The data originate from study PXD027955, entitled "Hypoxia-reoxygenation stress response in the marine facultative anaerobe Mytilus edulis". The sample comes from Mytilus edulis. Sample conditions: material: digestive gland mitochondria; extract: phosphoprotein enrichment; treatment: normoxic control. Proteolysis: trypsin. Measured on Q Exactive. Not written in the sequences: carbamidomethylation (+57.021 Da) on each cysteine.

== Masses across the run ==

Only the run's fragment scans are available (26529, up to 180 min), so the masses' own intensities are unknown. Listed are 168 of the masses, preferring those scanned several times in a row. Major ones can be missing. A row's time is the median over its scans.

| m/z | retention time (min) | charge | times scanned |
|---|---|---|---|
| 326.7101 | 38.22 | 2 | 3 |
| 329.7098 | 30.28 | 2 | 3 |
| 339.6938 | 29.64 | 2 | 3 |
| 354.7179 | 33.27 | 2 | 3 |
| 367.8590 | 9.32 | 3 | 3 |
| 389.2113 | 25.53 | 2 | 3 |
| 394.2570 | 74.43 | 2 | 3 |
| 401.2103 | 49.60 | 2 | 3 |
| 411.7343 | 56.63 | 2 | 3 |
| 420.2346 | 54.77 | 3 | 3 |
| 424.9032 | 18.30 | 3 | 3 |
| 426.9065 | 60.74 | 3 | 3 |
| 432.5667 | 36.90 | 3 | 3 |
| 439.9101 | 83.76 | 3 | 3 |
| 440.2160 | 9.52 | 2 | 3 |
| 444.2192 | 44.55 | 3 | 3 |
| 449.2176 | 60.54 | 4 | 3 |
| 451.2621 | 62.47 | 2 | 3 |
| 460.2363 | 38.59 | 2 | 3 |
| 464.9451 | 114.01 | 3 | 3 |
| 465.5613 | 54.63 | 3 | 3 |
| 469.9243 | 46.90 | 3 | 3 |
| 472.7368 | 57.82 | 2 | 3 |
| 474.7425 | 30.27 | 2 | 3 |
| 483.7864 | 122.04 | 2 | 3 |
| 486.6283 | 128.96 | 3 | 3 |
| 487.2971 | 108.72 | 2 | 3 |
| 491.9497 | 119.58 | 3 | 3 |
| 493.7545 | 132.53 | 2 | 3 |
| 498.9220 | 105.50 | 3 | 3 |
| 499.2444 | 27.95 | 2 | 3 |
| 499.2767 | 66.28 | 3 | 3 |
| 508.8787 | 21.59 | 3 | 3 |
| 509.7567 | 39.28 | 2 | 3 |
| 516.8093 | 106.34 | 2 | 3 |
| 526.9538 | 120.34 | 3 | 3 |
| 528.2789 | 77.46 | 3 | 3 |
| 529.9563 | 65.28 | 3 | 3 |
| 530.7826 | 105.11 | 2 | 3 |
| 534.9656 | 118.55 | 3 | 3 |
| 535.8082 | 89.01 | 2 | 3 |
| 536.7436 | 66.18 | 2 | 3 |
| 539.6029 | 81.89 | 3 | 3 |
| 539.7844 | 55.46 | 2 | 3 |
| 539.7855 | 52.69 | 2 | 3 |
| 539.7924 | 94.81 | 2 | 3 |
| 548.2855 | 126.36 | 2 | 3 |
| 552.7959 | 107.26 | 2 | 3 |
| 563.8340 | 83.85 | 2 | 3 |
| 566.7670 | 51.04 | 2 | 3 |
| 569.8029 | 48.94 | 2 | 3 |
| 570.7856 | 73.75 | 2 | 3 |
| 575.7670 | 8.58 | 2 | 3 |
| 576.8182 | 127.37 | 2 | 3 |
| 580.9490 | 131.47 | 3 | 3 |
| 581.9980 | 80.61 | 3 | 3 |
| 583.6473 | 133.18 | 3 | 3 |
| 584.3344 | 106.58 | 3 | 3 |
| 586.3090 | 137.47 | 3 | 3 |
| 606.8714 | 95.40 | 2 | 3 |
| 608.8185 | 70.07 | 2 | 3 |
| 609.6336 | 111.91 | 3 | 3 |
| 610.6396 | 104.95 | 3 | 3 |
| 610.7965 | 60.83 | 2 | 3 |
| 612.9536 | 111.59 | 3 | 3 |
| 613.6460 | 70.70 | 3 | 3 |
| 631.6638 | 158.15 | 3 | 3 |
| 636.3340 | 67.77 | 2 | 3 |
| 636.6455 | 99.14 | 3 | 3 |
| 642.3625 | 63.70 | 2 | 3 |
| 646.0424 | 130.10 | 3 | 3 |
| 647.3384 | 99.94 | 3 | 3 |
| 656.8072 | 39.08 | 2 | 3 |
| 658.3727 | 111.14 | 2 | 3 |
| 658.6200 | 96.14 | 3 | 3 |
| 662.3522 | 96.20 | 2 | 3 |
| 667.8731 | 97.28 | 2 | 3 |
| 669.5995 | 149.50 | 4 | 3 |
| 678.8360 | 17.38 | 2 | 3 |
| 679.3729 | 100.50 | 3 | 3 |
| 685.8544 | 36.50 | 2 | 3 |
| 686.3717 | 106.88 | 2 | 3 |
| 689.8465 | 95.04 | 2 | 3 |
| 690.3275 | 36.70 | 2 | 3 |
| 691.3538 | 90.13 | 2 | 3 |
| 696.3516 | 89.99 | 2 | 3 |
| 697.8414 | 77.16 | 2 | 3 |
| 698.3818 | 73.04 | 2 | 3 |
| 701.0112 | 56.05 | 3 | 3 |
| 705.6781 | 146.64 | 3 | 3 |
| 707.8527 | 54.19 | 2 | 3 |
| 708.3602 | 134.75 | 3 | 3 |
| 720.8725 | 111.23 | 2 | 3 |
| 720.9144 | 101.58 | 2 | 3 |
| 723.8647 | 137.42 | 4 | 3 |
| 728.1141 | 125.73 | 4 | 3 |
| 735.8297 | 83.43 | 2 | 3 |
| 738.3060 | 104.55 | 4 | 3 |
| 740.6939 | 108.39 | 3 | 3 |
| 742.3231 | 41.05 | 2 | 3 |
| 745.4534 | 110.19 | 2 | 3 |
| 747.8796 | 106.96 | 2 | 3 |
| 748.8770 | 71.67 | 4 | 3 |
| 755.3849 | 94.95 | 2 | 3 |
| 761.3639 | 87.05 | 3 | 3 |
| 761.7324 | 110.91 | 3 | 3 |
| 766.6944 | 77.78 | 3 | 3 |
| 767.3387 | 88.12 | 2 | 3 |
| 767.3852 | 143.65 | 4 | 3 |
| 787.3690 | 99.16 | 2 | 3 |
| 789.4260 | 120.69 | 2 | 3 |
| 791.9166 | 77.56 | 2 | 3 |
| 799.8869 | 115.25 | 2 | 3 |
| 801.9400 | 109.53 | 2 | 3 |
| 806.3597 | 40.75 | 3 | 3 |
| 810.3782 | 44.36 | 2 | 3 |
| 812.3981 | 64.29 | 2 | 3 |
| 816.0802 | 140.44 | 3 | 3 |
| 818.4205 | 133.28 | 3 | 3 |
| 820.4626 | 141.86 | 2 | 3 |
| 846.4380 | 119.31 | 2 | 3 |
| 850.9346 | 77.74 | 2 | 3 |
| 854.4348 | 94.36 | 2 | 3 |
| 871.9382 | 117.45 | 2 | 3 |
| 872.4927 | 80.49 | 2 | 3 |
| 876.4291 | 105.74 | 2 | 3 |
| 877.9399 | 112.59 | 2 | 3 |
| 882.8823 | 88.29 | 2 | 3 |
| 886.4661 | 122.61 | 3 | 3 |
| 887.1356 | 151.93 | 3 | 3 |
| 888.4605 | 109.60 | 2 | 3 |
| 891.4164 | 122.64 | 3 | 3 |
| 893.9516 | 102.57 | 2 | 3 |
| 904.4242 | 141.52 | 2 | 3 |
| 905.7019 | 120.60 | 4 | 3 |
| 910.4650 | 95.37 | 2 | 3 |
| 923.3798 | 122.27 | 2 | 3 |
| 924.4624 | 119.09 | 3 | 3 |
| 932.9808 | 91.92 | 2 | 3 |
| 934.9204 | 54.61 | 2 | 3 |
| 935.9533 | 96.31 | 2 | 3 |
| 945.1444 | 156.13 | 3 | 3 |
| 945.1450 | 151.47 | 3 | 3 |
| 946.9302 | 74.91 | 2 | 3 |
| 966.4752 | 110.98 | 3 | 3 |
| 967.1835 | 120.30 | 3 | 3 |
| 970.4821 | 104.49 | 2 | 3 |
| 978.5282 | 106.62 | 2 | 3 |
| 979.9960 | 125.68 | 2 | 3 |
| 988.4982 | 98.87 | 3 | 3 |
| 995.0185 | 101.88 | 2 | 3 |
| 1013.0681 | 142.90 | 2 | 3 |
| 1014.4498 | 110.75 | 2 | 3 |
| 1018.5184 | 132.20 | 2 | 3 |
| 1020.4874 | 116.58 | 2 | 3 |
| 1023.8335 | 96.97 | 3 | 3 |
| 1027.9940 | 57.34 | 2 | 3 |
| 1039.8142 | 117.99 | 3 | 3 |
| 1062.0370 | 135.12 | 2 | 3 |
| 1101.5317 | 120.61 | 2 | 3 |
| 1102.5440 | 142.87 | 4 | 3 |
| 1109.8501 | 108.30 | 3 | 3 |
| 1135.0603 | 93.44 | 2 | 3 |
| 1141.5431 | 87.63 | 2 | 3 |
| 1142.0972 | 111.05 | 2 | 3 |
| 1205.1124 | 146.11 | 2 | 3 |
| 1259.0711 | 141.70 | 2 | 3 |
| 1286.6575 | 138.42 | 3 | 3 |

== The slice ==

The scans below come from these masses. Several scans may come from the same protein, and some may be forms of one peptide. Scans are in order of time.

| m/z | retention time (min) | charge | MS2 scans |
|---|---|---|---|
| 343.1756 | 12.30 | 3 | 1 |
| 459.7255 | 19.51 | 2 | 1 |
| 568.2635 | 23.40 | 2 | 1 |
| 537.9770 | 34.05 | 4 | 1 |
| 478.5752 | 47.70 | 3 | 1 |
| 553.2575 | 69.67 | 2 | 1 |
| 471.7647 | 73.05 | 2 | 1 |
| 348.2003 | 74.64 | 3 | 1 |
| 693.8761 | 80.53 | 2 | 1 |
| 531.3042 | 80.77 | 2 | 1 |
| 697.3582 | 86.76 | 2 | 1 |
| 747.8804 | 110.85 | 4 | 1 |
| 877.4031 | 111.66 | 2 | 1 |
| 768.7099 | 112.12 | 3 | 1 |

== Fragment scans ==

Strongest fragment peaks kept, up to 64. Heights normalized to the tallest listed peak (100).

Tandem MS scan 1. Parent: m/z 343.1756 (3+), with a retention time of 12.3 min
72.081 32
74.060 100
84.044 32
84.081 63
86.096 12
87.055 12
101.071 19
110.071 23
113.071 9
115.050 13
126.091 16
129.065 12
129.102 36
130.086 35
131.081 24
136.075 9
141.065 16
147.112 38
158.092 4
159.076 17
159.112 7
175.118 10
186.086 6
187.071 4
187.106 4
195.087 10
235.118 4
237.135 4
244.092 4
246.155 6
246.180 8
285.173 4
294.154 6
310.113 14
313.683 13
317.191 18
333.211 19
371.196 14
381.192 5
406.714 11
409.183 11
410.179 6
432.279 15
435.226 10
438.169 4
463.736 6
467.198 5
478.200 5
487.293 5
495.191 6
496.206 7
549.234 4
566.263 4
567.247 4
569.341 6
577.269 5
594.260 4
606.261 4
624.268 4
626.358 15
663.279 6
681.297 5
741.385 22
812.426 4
Candidates: {"TGGADGHVSVK": "99%"}
Protein: SLC8A (MEDL_51639, A0A8S3U1S0)
Fragment matches:
72.081 32 immonium V
74.060 100 y1(2+)
84.044 32 n/a
84.081 63 immonium K-NH3
86.096 12 n/a
87.055 12 int GG-CO
101.071 19 int GA-CO
110.071 23 immonium H
113.071 9 n/a
115.050 13 int GG
126.091 16 n/a
129.065 12 int GA
129.102 36 y1-H2O
130.086 35 y1-NH3
131.081 24 a2
136.075 9 n/a
141.065 16 b2-H2O
147.112 38 y1
158.092 4 n/a
159.076 17 b2
159.112 7 int VS-CO
175.118 10 n/a
186.086 6 int GGA
187.071 4 int AD
187.106 4 int VS
195.087 10 int GH
235.118 4 n/a
237.135 4 int HV
244.092 4 int GAD
246.155 6 n/a
246.180 8 y2
285.173 4 y5(2+)
294.154 6 int GHV
310.113 14 int DGH
313.683 13 y6(2+)
317.191 18 n/a
333.211 19 y3
371.196 14 y7(2+)
381.192 5 n/a
406.714 11 y8(2+)
409.183 11 int DGHV
410.179 6 n/a
432.279 15 y4
435.226 10 y9(2+)
438.169 4 n/a
463.736 6 y10(2+)
467.198 5 n/a
478.200 5 n/a
487.293 5 n/a
495.191 6 n/a
496.206 7 n/a
549.234 4 n/a
566.263 4 n/a
567.247 4 n/a
569.341 6 y5
577.269 5 n/a
594.260 4 n/a
606.261 4 n/a
624.268 4 n/a
626.358 15 y6
663.279 6 n/a
681.297 5 n/a
741.385 22 y7
812.426 4 y8

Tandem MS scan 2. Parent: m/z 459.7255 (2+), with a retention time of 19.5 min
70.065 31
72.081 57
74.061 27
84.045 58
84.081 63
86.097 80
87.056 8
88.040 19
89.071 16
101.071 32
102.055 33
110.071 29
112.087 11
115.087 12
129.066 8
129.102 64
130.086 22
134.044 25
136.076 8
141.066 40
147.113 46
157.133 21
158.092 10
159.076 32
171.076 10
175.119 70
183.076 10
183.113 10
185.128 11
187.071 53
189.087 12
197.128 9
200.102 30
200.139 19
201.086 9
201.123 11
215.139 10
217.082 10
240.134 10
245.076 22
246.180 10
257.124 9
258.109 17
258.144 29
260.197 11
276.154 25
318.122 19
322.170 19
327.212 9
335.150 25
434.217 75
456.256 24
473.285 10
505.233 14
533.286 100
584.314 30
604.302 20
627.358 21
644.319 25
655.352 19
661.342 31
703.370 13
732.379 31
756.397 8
Candidates: {"ADAQVVCR": "99%"}
Protein: DMBT1 (MEDL_47345, A0A8S3TWH2)
Fragment matches:
70.065 31 n/a
72.081 57 immonium V
74.061 27 n/a
84.045 58 immonium Q-NH3
84.081 63 n/a
86.097 80 n/a
87.056 8 n/a
88.040 19 immonium D
89.071 16 n/a
101.071 32 immonium Q
102.055 33 n/a
110.071 29 n/a
112.087 11 immonium R-NH3
115.087 12 n/a
129.066 8 n/a
129.102 64 n/a
130.086 22 n/a
134.044 25 n/a
136.076 8 n/a
141.066 40 n/a
147.113 46 n/a
157.133 21 n/a
158.092 10 y1-NH3
159.076 32 a2
171.076 10 n/a
175.119 70 y1
183.076 10 n/a
183.113 10 n/a
185.128 11 n/a
187.071 53 b2
189.087 12 n/a
197.128 9 n/a
200.102 30 n/a
200.139 19 n/a
201.086 9 n/a
201.123 11 n/a
215.139 10 n/a
217.082 10 n/a
240.134 10 n/a
245.076 22 n/a
246.180 10 n/a
257.124 9 n/a
258.109 17 b3
258.144 29 n/a
260.197 11 n/a
276.154 25 n/a
318.122 19 y2-NH3
322.170 19 n/a
327.212 9 n/a
335.150 25 y2
434.217 75 y3
456.256 24 n/a
473.285 10 n/a
505.233 14 n/a
533.286 100 y4
584.314 30 n/a
604.302 20 n/a
627.358 21 n/a
644.319 25 y5-NH3
655.352 19 n/a
661.342 31 y5
703.370 13 n/a
732.379 31 y6
756.397 8 n/a

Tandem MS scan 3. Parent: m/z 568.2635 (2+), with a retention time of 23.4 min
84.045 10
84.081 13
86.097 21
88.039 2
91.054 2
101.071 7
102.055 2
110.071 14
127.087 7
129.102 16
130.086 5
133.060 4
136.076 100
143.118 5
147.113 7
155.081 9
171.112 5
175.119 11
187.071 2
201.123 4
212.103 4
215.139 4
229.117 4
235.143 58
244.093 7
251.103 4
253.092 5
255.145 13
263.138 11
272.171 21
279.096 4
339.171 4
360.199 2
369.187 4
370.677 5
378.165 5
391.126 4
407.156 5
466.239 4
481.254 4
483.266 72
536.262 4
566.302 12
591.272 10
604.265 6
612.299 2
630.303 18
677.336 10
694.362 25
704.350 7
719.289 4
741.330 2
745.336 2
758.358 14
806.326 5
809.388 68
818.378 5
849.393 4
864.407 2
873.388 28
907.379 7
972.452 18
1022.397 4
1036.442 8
Candidates: {"VYDQM(ox)PNPR": "99%"}
Protein: NDUFS7 (MEDL_3861, A0A8S3PWV8)
Fragment matches:
84.045 10 immonium Q-NH3
84.081 13 n/a
86.097 21 n/a
88.039 2 immonium D
91.054 2 n/a
101.071 7 immonium Q
102.055 2 n/a
110.071 14 n/a
127.087 7 n/a
129.102 16 n/a
130.086 5 n/a
133.060 4 n/a
136.076 100 immonium Y
143.118 5 n/a
147.113 7 n/a
155.081 9 n/a
171.112 5 n/a
175.119 11 y1
187.071 2 n/a
201.123 4 n/a
212.103 4 int PN
215.139 4 n/a
229.117 4 n/a
235.143 58 a2
244.093 7 int DQ
251.103 4 int YD-CO
253.092 5 n/a
255.145 13 y2-NH3
263.138 11 b2
272.171 21 y2
279.096 4 int YD
339.171 4 n/a
360.199 2 n/a
369.187 4 y3-NH3
370.677 5 n/a
378.165 5 b3
391.126 4 int DQM(ox)
407.156 5 int YDQ
466.239 4 y4-NH3
481.254 4 n/a
483.266 72 y4
536.262 4 p-CH4SO(2+)
566.302 12 y5-CH4SO
591.272 10 n/a
604.265 6 n/a
612.299 2 n/a
630.303 18 y5
677.336 10 n/a
694.362 25 y6-CH4SO
704.350 7 n/a
719.289 4 n/a
741.330 2 y6-NH3
745.336 2 n/a
758.358 14 y6
806.326 5 n/a
809.388 68 y7-CH4SO
818.378 5 n/a
849.393 4 n/a
864.407 2 n/a
873.388 28 y7
907.379 7 n/a
972.452 18 y8-CH4SO
1022.397 4 n/a
1036.442 8 y8

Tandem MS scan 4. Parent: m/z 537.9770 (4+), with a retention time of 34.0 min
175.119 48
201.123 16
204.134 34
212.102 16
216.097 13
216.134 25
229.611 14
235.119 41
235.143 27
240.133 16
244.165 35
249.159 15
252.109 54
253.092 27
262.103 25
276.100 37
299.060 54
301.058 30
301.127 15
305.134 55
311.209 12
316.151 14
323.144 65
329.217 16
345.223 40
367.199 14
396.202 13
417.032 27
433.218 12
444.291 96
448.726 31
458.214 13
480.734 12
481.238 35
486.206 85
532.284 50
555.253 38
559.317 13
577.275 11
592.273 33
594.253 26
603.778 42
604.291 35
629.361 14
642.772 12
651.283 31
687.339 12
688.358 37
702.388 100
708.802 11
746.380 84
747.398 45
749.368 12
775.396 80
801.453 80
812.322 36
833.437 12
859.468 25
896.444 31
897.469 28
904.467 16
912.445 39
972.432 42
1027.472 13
Candidates: {"HNAYM(ox)TNNCDHSEDVGIR": "99%"}
Protein: DMBT1 (MEDL_47345, A0A8S3TWH2)
Fragment matches:
175.119 48 y1
201.123 16 n/a
204.134 34 n/a
212.102 16 n/a
216.097 13 n/a
216.134 25 n/a
229.611 14 n/a
235.119 41 n/a
235.143 27 n/a
240.133 16 n/a
244.165 35 n/a
249.159 15 n/a
252.109 54 b2
253.092 27 n/a
262.103 25 n/a
276.100 37 n/a
299.060 54 n/a
301.058 30 n/a
301.127 15 n/a
305.134 55 b3-H2O
311.209 12 n/a
316.151 14 n/a
323.144 65 b3
329.217 16 n/a
345.223 40 y3
367.199 14 n/a
396.202 13 n/a
417.032 27 n/a
433.218 12 n/a
444.291 96 y4
448.726 31 n/a
458.214 13 a4
480.734 12 n/a
481.238 35 n/a
486.206 85 b4
532.284 50 n/a
555.253 38 n/a
559.317 13 y5
577.275 11 n/a
592.273 33 n/a
594.253 26 y10(2+)
603.778 42 n/a
604.291 35 n/a
629.361 14 n/a
642.772 12 y11-NH3(2+)
651.283 31 y11(2+)
687.339 12 n/a
688.358 37 y6
702.388 100 n/a
708.802 11 n/a
746.380 84 n/a
747.398 45 n/a
749.368 12 n/a
775.396 80 y7
801.453 80 n/a
812.322 36 n/a
833.437 12 n/a
859.468 25 n/a
896.444 31 n/a
897.469 28 n/a
904.467 16 n/a
912.445 39 y8
972.432 42 n/a
1027.472 13 y9

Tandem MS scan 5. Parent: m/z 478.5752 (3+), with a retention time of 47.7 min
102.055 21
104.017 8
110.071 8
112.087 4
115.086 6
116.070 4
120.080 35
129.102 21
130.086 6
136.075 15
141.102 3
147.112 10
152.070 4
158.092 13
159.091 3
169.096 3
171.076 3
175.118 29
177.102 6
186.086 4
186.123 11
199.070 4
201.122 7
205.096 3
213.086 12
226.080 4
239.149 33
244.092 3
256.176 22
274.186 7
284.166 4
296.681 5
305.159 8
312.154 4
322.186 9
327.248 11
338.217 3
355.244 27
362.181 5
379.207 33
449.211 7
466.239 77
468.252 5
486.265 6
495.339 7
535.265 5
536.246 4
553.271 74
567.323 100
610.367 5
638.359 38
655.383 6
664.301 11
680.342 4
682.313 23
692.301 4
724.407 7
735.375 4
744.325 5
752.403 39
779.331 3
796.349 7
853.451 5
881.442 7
Candidates: {"VRVPDANESSGFR": "99%"}
Protein: SLC8A (MEDL_51639, A0A8S3U1S0)
Fragment matches:
102.055 21 immonium E
104.017 8 n/a
110.071 8 n/a
112.087 4 immonium R-NH3
115.086 6 n/a
116.070 4 n/a
120.080 35 b2-NH3(2+)
129.102 21 n/a
130.086 6 n/a
136.075 15 n/a
141.102 3 n/a
147.112 10 n/a
152.070 4 n/a
158.092 13 y1-NH3
159.091 3 n/a
169.096 3 n/a
171.076 3 n/a
175.118 29 y1
177.102 6 int GF-CO
186.086 4 int AN
186.123 11 n/a
199.070 4 n/a
201.122 7 n/a
205.096 3 int GF
213.086 12 int PD
226.080 4 int NE-H2O
239.149 33 b2-NH3
244.092 3 int NE
256.176 22 b2
274.186 7 n/a
284.166 4 b5(2+)
296.681 5 n/a
305.159 8 y2-NH3
312.154 4 int VPD
322.186 9 y2
327.248 11 a3
338.217 3 b3-NH3
355.244 27 b3
362.181 5 y3-NH3
379.207 33 y3
449.211 7 y4-NH3
466.239 77 y4
468.252 5 int RVPD
486.265 6 n/a
495.339 7 n/a
535.265 5 y5-H2O
536.246 4 y5-NH3
553.271 74 y5
567.323 100 b5
610.367 5 a6
638.359 38 b6
655.383 6 n/a
664.301 11 y6-H2O
680.342 4 n/a
682.313 23 y6
692.301 4 n/a
724.407 7 a7
735.375 4 b7-NH3
744.325 5 n/a
752.403 39 b7
779.331 3 y7-NH3
796.349 7 y7
853.451 5 a8
881.442 7 b8

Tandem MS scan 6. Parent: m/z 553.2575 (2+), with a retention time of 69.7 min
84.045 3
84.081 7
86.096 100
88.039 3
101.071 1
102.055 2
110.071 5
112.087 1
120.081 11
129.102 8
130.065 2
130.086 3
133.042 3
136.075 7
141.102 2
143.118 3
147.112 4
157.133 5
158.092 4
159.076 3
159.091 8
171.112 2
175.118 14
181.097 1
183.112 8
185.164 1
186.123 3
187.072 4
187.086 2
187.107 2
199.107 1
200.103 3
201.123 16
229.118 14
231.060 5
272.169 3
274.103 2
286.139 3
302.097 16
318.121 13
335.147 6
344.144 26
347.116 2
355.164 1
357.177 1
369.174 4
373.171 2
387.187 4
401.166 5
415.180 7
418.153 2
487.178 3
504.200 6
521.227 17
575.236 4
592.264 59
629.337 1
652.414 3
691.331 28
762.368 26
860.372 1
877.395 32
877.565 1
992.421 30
Candidates: {"IDDAVAWCR": "99%"}
Protein: NDUFS7 (MEDL_3861, A0A8S3PWV8)
Fragment matches:
84.045 3 n/a
84.081 7 n/a
86.096 100 immonium L/I
88.039 3 immonium D
101.071 1 n/a
102.055 2 n/a
110.071 5 n/a
112.087 1 immonium R-NH3
120.081 11 n/a
129.102 8 n/a
130.065 2 n/a
130.086 3 n/a
133.042 3 immonium C(cam)
136.075 7 n/a
141.102 2 n/a
143.118 3 int AV-CO
147.112 4 n/a
157.133 5 n/a
158.092 4 y1-NH3
159.076 3 int DA-CO
159.091 8 immonium W
171.112 2 int AV
175.118 14 y1
181.097 1 n/a
183.112 8 n/a
185.164 1 n/a
186.123 3 n/a
187.072 4 int DA
187.086 2 n/a
187.107 2 n/a
199.107 1 n/a
200.103 3 n/a
201.123 16 a2
229.118 14 b2
231.060 5 int DD
272.169 3 n/a
274.103 2 n/a
286.139 3 int DAV
302.097 16 int DDA
318.121 13 y2-NH3
335.147 6 y2
344.144 26 b3
347.116 2 int WC
355.164 1 n/a
357.177 1 int DAVA
369.174 4 n/a
373.171 2 y6-NH3(2+)
387.187 4 a4
401.166 5 int DDAV
415.180 7 b4
418.153 2 int AWC
487.178 3 n/a
504.200 6 y3-NH3
521.227 17 y3
575.236 4 y4-NH3
592.264 59 y4
629.337 1 n/a
652.414 3 n/a
691.331 28 y5
762.368 26 y6
860.372 1 y7-NH3
877.395 32 y7
877.565 1 n/a
992.421 30 y8

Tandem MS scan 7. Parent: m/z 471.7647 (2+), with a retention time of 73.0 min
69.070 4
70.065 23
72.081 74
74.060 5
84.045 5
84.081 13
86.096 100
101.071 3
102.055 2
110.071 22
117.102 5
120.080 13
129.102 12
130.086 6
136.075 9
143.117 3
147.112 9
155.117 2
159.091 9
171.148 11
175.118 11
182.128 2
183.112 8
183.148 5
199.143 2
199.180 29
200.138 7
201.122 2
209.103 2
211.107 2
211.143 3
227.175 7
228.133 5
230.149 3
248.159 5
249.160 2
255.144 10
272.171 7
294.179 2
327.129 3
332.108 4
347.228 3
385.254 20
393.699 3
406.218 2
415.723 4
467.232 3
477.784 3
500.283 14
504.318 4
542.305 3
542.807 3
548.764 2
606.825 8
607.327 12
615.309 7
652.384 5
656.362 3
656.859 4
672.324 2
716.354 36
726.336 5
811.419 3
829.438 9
Candidates: {"IITDDIPR": "99%"}
Protein: CABIN1 (MEDL_33957, A0A8S3SQR8)
Fragment matches:
69.070 4 n/a
70.065 23 immonium P
72.081 74 n/a
74.060 5 immonium T
84.045 5 n/a
84.081 13 n/a
86.096 100 immonium L/I
101.071 3 n/a
102.055 2 n/a
110.071 22 n/a
117.102 5 n/a
120.080 13 n/a
129.102 12 n/a
130.086 6 n/a
136.075 9 n/a
143.117 3 n/a
147.112 9 n/a
155.117 2 n/a
159.091 9 n/a
171.148 11 n/a
175.118 11 y1
182.128 2 n/a
183.112 8 n/a
183.148 5 int IP-CO
199.143 2 n/a
199.180 29 a2
200.138 7 n/a
201.122 2 n/a
209.103 2 n/a
211.107 2 n/a
211.143 3 int IP
227.175 7 b2
228.133 5 n/a
230.149 3 n/a
248.159 5 n/a
249.160 2 n/a
255.144 10 y2-NH3
272.171 7 y2
294.179 2 n/a
327.129 3 n/a
332.108 4 int TDD
347.228 3 n/a
385.254 20 y3
393.699 3 n/a
406.218 2 y7-H2O(2+)
415.723 4 n/a
467.232 3 n/a
477.784 3 n/a
500.283 14 y4
504.318 4 n/a
542.305 3 n/a
542.807 3 n/a
548.764 2 n/a
606.825 8 n/a
607.327 12 n/a
615.309 7 y5
652.384 5 n/a
656.362 3 n/a
656.859 4 n/a
672.324 2 n/a
716.354 36 y6
726.336 5 n/a
811.419 3 n/a
829.438 9 y7

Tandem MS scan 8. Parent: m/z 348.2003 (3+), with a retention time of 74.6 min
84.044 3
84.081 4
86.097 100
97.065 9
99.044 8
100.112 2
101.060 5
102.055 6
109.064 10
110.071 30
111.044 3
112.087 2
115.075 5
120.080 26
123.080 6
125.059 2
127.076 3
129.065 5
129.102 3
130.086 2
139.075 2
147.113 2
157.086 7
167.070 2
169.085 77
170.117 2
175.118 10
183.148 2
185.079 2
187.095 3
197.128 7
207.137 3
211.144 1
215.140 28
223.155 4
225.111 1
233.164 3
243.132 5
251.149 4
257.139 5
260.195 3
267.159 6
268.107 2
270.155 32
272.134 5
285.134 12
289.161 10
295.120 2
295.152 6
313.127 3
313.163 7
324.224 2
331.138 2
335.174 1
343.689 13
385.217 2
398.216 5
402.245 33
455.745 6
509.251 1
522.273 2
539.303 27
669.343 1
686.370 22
Candidates: {"LEIFHLNR as its M+1 isotope": "99%"}
Protein: DMBT1 (MEDL_47345, A0A8S3TWH2)
Fragment matches:
84.044 3 immonium E-H2O
84.081 4 n/a
86.097 100 immonium L/I
97.065 9 n/a
99.044 8 n/a
100.112 2 n/a
101.060 5 n/a
102.055 6 immonium E
109.064 10 n/a
110.071 30 immonium H
111.044 3 n/a
112.087 2 immonium R-NH3
115.075 5 n/a
120.080 26 immonium F
123.080 6 n/a
125.059 2 n/a
127.076 3 n/a
129.065 5 n/a
129.102 3 n/a
130.086 2 n/a
139.075 2 n/a
147.113 2 n/a
157.086 7 n/a
167.070 2 n/a
169.085 77 n/a
170.117 2 n/a
175.118 10 y1
183.148 2 n/a
185.079 2 n/a
187.095 3 n/a
197.128 7 n/a
207.137 3 n/a
211.144 1 n/a
215.140 28 a2
223.155 4 int HL-CO
225.111 1 n/a
233.164 3 n/a
243.132 5 b2
251.149 4 int HL
257.139 5 int FH-CO
260.195 3 n/a
267.159 6 n/a
268.107 2 n/a
270.155 32 y4(2+)
272.134 5 y2-NH3
285.134 12 int FH
289.161 10 y2
295.120 2 n/a
295.152 6 n/a
313.127 3 n/a
313.163 7 n/a
324.224 2 n/a
331.138 2 n/a
335.174 1 y5-NH3(2+)
343.689 13 y5(2+)
385.217 2 y3-NH3
398.216 5 int IFH
402.245 33 y3
455.745 6 y7-H2O(2+)
509.251 1 n/a
522.273 2 y4-NH3
539.303 27 y4
669.343 1 y5-NH3
686.370 22 y5

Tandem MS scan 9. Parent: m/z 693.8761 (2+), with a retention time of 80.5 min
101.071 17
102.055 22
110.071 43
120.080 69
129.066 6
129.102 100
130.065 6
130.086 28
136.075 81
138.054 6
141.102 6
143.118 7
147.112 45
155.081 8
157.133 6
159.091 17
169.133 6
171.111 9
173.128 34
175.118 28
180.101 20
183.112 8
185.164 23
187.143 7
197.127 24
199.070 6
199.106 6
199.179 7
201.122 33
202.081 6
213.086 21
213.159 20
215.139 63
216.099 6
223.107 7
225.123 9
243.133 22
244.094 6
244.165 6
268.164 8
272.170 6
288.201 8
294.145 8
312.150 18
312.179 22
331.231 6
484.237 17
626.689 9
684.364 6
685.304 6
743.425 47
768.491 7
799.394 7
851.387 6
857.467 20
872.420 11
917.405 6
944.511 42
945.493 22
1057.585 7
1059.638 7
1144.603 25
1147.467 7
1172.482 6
Candidates: {"ELSISNPESVAIK": "99%"}
Protein: Poly [ADP-ribose] polymerase (MEDL_56043, A0A8S3UDH1)
Fragment matches:
101.071 17 n/a
102.055 22 a1
110.071 43 n/a
120.080 69 n/a
129.066 6 n/a
129.102 100 y1-H2O
130.065 6 n/a
130.086 28 y1-NH3
136.075 81 n/a
138.054 6 n/a
141.102 6 n/a
143.118 7 n/a
147.112 45 y1
155.081 8 n/a
157.133 6 n/a
159.091 17 n/a
169.133 6 n/a
171.111 9 n/a
173.128 34 n/a
175.118 28 n/a
180.101 20 n/a
183.112 8 n/a
185.164 23 n/a
187.143 7 n/a
197.127 24 n/a
199.070 6 n/a
199.106 6 n/a
199.179 7 n/a
201.122 33 n/a
202.081 6 n/a
213.086 21 n/a
213.159 20 n/a
215.139 63 a2
216.099 6 n/a
223.107 7 n/a
225.123 9 b2-H2O
243.133 22 b2
244.094 6 n/a
244.165 6 n/a
268.164 8 n/a
272.170 6 n/a
288.201 8 n/a
294.145 8 n/a
312.150 18 b3-H2O
312.179 22 n/a
331.231 6 y3
484.237 17 int PESVA
626.689 9 n/a
684.364 6 n/a
685.304 6 n/a
743.425 47 y7
768.491 7 n/a
799.394 7 n/a
851.387 6 n/a
857.467 20 y8
872.420 11 n/a
917.405 6 n/a
944.511 42 y9
945.493 22 n/a
1057.585 7 y10
1059.638 7 n/a
1144.603 25 y11
1147.467 7 n/a
1172.482 6 n/a

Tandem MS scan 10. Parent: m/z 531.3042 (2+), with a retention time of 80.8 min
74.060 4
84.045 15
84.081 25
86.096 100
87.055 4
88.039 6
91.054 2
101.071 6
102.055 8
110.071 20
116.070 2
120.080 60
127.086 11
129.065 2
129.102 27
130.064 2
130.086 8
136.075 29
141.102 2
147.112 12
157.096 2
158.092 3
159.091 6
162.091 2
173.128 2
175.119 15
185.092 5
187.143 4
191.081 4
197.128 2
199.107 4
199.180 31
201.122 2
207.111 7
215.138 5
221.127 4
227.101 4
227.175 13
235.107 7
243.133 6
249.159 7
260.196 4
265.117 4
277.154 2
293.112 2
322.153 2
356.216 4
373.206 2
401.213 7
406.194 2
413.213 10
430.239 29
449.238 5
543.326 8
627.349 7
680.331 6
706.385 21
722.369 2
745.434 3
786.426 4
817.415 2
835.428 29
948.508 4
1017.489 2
Candidates: {"LLEYIPSAR": "99%"}
Protein: Protein kinase domain-containing protein (MEDL_52492, A0A8S3U2D8)
Fragment matches:
74.060 4 n/a
84.045 15 immonium E-H2O
84.081 25 n/a
86.096 100 immonium L/I
87.055 4 n/a
88.039 6 n/a
91.054 2 n/a
101.071 6 n/a
102.055 8 immonium E
110.071 20 n/a
116.070 2 n/a
120.080 60 n/a
127.086 11 n/a
129.065 2 n/a
129.102 27 n/a
130.064 2 n/a
130.086 8 n/a
136.075 29 immonium Y
141.102 2 n/a
147.112 12 n/a
157.096 2 int PS-CO
158.092 3 y1-NH3
159.091 6 n/a
162.091 2 n/a
173.128 2 n/a
175.119 15 y1
185.092 5 int PS
187.143 4 n/a
191.081 4 n/a
197.128 2 n/a
199.107 4 n/a
199.180 31 a2
201.122 2 n/a
207.111 7 y4-NH3(2+)
215.138 5 int LE-CO
221.127 4 n/a
227.101 4 n/a
227.175 13 b2
235.107 7 n/a
243.133 6 int LE
249.159 7 int YI-CO
260.196 4 n/a
265.117 4 int EY-CO
277.154 2 int YI
293.112 2 int EY
322.153 2 n/a
356.216 4 b3
373.206 2 n/a
401.213 7 n/a
406.194 2 int LEY
413.213 10 y4-NH3
430.239 29 y4
449.238 5 n/a
543.326 8 y5
627.349 7 n/a
680.331 6 n/a
706.385 21 y6
722.369 2 n/a
745.434 3 n/a
786.426 4 n/a
817.415 2 y7-H2O
835.428 29 y7
948.508 4 y8
1017.489 2 n/a

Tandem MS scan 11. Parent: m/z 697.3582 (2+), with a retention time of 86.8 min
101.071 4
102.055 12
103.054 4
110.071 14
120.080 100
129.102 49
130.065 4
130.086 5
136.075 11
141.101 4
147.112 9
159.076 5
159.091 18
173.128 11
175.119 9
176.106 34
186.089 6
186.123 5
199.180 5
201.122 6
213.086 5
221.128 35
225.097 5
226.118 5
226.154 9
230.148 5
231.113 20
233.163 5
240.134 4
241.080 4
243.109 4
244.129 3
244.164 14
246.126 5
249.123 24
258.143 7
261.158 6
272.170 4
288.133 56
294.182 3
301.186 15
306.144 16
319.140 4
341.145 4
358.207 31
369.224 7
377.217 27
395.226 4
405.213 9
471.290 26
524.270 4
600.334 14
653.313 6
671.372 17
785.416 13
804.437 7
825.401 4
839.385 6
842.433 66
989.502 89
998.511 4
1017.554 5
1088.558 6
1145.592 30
Candidates: {"FTGVFGNAELGGPK": "99%"}
Protein: SLC8A (MEDL_51639, A0A8S3U1S0)
Fragment matches:
101.071 4 n/a
102.055 12 immonium E
103.054 4 n/a
110.071 14 n/a
120.080 100 immonium F
129.102 49 y1-H2O
130.065 4 n/a
130.086 5 y1-NH3
136.075 11 n/a
141.101 4 n/a
147.112 9 y1
159.076 5 int TG
159.091 18 n/a
173.128 11 n/a
175.119 9 n/a
176.106 34 n/a
186.089 6 n/a
186.123 5 n/a
199.180 5 n/a
201.122 6 n/a
213.086 5 n/a
221.128 35 a2
225.097 5 n/a
226.118 5 n/a
226.154 9 y2-H2O
230.148 5 n/a
231.113 20 b2-H2O
233.163 5 n/a
240.134 4 int TGV-H2O
241.080 4 n/a
243.109 4 int GNA
244.129 3 n/a
244.164 14 y2
246.126 5 n/a
249.123 24 b2
258.143 7 int TGV
261.158 6 n/a
272.170 4 n/a
288.133 56 b3-H2O
294.182 3 n/a
301.186 15 y3
306.144 16 b3
319.140 4 int FGN
341.145 4 n/a
358.207 31 y4
369.224 7 n/a
377.217 27 a4
395.226 4 n/a
405.213 9 b4
471.290 26 y5
524.270 4 n/a
600.334 14 y6
653.313 6 n/a
671.372 17 y7
785.416 13 y8
804.437 7 n/a
825.401 4 y9-NH3
839.385 6 n/a
842.433 66 y9
989.502 89 y10
998.511 4 n/a
1017.554 5 n/a
1088.558 6 n/a
1145.592 30 y12

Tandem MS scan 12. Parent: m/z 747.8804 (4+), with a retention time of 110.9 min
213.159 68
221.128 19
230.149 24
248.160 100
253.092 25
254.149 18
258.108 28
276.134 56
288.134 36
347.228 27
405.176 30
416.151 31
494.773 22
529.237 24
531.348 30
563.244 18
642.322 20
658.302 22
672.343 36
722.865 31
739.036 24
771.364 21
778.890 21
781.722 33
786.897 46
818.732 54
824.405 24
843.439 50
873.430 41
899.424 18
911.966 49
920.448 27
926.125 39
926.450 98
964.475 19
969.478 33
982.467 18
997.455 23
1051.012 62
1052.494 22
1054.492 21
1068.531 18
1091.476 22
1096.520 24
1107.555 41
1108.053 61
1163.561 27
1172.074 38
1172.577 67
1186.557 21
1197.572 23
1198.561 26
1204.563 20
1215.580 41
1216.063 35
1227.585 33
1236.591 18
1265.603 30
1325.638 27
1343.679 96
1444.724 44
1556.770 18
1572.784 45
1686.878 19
Candidates: {"VLGTFQEIYDHIQTPEEERGDLAVTK": "99%"}
Protein: SLC8A (MEDL_51639, A0A8S3U1S0)
Fragment matches:
213.159 68 b2
221.128 19 n/a
230.149 24 y2-H2O
248.160 100 y2
253.092 25 int DH
254.149 18 n/a
258.108 28 int QE
276.134 56 int FQ
288.134 36 n/a
347.228 27 y3
405.176 30 int FQE
416.151 31 n/a
494.773 22 y9(2+)
529.237 24 int IYDH
531.348 30 y5
563.244 18 n/a
642.322 20 n/a
658.302 22 n/a
672.343 36 y12(2+)
722.865 31 y13(2+)
739.036 24 n/a
771.364 21 n/a
778.890 21 n/a
781.722 33 n/a
786.897 46 y14(2+)
818.732 54 n/a
824.405 24 y21(3+)
843.439 50 y15(2+)
873.430 41 y22(3+)
899.424 18 n/a
911.966 49 y16(2+)
920.448 27 n/a
926.125 39 y24(3+)
926.450 98 n/a
964.475 19 n/a
969.478 33 y17(2+)
982.467 18 n/a
997.455 23 n/a
1051.012 62 y18(2+)
1052.494 22 n/a
1054.492 21 n/a
1068.531 18 n/a
1091.476 22 n/a
1096.520 24 n/a
1107.555 41 y19(2+)
1108.053 61 y19(2+) M+1
1163.561 27 b20-NH3(2+)
1172.074 38 b20(2+)
1172.577 67 b20(2+) M+1
1186.557 21 n/a
1197.572 23 n/a
1198.561 26 n/a
1204.563 20 n/a
1215.580 41 n/a
1216.063 35 n/a
1227.585 33 y21-NH3(2+)
1236.591 18 n/a
1265.603 30 n/a
1325.638 27 n/a
1343.679 96 y12
1444.724 44 y13
1556.770 18 n/a
1572.784 45 y14
1686.878 19 n/a

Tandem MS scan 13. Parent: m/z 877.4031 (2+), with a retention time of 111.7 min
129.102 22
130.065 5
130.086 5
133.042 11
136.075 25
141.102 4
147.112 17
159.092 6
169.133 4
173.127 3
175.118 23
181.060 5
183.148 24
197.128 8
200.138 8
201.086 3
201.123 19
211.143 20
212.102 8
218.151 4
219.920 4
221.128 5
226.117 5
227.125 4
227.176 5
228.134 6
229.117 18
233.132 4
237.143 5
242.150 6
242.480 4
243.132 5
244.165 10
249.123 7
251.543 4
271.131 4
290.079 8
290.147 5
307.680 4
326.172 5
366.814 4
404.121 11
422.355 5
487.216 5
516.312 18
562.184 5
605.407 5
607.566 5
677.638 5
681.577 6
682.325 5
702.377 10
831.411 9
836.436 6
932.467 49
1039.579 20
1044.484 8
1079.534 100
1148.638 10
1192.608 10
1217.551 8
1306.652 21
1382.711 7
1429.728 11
Candidates: {"SACENIFTEADLIDR": "99%"}
Protein: FCHSD (MEDL_9048, A0A8S3QEC7)
Fragment matches:
129.102 22 n/a
130.065 5 n/a
130.086 5 n/a
133.042 11 immonium C(cam)
136.075 25 n/a
141.102 4 n/a
147.112 17 n/a
159.092 6 n/a
169.133 4 n/a
173.127 3 n/a
175.118 23 y1
181.060 5 n/a
183.148 24 n/a
197.128 8 n/a
200.138 8 n/a
201.086 3 n/a
201.123 19 n/a
211.143 20 n/a
212.102 8 n/a
218.151 4 n/a
219.920 4 n/a
221.128 5 n/a
226.117 5 n/a
227.125 4 n/a
227.176 5 n/a
228.134 6 n/a
229.117 18 n/a
233.132 4 n/a
237.143 5 n/a
242.150 6 n/a
242.480 4 n/a
243.132 5 n/a
244.165 10 n/a
249.123 7 n/a
251.543 4 n/a
271.131 4 n/a
290.079 8 n/a
290.147 5 y2
307.680 4 n/a
326.172 5 n/a
366.814 4 n/a
404.121 11 int CEN
422.355 5 n/a
487.216 5 n/a
516.312 18 y4
562.184 5 b5
605.407 5 n/a
607.566 5 n/a
677.638 5 n/a
681.577 6 n/a
682.325 5 n/a
702.377 10 y6
831.411 9 y7
836.436 6 n/a
932.467 49 y8
1039.579 20 n/a
1044.484 8 n/a
1079.534 100 y9
1148.638 10 n/a
1192.608 10 y10
1217.551 8 n/a
1306.652 21 y11
1382.711 7 n/a
1429.728 11 n/a

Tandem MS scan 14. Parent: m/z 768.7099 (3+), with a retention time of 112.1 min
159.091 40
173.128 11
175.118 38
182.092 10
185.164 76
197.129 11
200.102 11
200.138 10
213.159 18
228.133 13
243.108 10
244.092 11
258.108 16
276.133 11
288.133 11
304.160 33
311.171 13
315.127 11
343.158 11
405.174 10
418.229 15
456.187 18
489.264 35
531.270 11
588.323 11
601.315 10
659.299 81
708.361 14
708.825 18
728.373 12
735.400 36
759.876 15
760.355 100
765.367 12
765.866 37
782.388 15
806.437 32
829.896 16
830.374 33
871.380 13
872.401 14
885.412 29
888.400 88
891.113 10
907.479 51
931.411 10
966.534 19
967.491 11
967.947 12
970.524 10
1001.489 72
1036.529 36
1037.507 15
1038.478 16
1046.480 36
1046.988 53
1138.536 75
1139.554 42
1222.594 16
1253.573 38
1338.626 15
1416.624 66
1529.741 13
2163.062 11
Against scan 12, this peptide measures about 684.38 Da lighter. Recurring here: that scan's b2. Shifted by that mass, divided by the ion's charge: scan 12's y12 to 659.299 (y5 here), y13 to 760.355 (y6 here), y14 to 888.400 (y7 here), y18(2+) to 708.825 (y11(2+) here), y19(2+) to 765.367 (y12(2+) here).
Candidates: {"VLGTFQEIYDHIQTPEEER": "99%"}
Protein: SLC8A (MEDL_51639, A0A8S3U1S0)
Fragment matches:
159.091 40 n/a
173.128 11 n/a
175.118 38 y1
182.092 10 n/a
185.164 76 a2
197.129 11 n/a
200.102 11 n/a
200.138 10 n/a
213.159 18 b2
228.133 13 n/a
243.108 10 n/a
244.092 11 n/a
258.108 16 int QE
276.133 11 int FQ
288.133 11 n/a
304.160 33 y2
311.171 13 n/a
315.127 11 n/a
343.158 11 n/a
405.174 10 int FQE
418.229 15 n/a
456.187 18 n/a
489.264 35 n/a
531.270 11 n/a
588.323 11 n/a
601.315 10 n/a
659.299 81 y5
708.361 14 n/a
708.825 18 y11(2+)
728.373 12 n/a
735.400 36 n/a
759.876 15 n/a
760.355 100 y6
765.367 12 y12(2+)
765.866 37 n/a
782.388 15 n/a
806.437 32 n/a
829.896 16 y13(2+)
830.374 33 n/a
871.380 13 y7-NH3
872.401 14 n/a
885.412 29 y14-NH3(2+)
888.400 88 y7
891.113 10 n/a
907.479 51 n/a
931.411 10 n/a
966.534 19 n/a
967.491 11 n/a
967.947 12 n/a
970.524 10 n/a
1001.489 72 y8
1036.529 36 n/a
1037.507 15 n/a
1038.478 16 n/a
1046.480 36 y17(2+)
1046.988 53 y17(2+) M+1
1138.536 75 y9
1139.554 42 n/a
1222.594 16 n/a
1253.573 38 y10
1338.626 15 n/a
1416.624 66 y11
1529.741 13 y12
2163.062 11 n/a

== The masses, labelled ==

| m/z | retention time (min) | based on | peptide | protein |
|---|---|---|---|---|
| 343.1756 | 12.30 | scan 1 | TGGADGHVSVK | SLC8A (A0A8S3U1S0) |
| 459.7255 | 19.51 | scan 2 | ADAQVVCR | DMBT1 (A0A8S3TWH2) |
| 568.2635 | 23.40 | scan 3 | VYDQM(ox)PNPR | NDUFS7 (A0A8S3PWV8) |
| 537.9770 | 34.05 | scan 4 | HNAYM(ox)TNNCDHSEDVGIR | DMBT1 (A0A8S3TWH2) |
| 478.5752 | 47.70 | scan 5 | VRVPDANESSGFR | SLC8A (A0A8S3U1S0) |
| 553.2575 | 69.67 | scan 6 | IDDAVAWCR | NDUFS7 (A0A8S3PWV8) |
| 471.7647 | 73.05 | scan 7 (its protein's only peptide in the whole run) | IITDDIPR | CABIN1 (A0A8S3SQR8) (rests on one peptide) |
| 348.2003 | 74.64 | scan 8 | LEIFHLNR as its M+1 isotope | DMBT1 (A0A8S3TWH2) |
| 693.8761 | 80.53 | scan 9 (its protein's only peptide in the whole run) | ELSISNPESVAIK | Poly [ADP-ribose] polymerase (A0A8S3UDH1) (rests on one peptide) |
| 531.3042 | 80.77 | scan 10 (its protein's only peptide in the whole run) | LLEYIPSAR | Protein kinase domain-containing protein (A0A8S3U2D8) (rests on one peptide) |
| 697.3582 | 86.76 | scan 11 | FTGVFGNAELGGPK | SLC8A (A0A8S3U1S0) |
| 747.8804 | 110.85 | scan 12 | VLGTFQEIYDHIQTPEEERGDLAVTK | SLC8A (A0A8S3U1S0) |
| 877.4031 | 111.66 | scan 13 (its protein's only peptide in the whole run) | SACENIFTEADLIDR | FCHSD (A0A8S3QEC7) (rests on one peptide) |
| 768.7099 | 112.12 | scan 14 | VLGTFQEIYDHIQTPEEER | SLC8A (A0A8S3U1S0) |

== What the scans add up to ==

- Scans 1, 5, 11, 12 and 14: 5 peptides of SLC8A (MEDL_51639, A0A8S3U1S0). These scans cover residues 29-41, 275-300, 455-465 and 717-730 of its 762 residues.
- Scans 2, 4 and 8: 3 peptides of DMBT1 (MEDL_47345, A0A8S3TWH2). These scans cover residues 38-45, 535-552 and 574-581 of its 802 residues.
- Scans 3 and 6: 2 peptides of NDUFS7 (MEDL_3861, A0A8S3PWV8). These scans cover residues 82-90 and 212-220 of its 289 residues.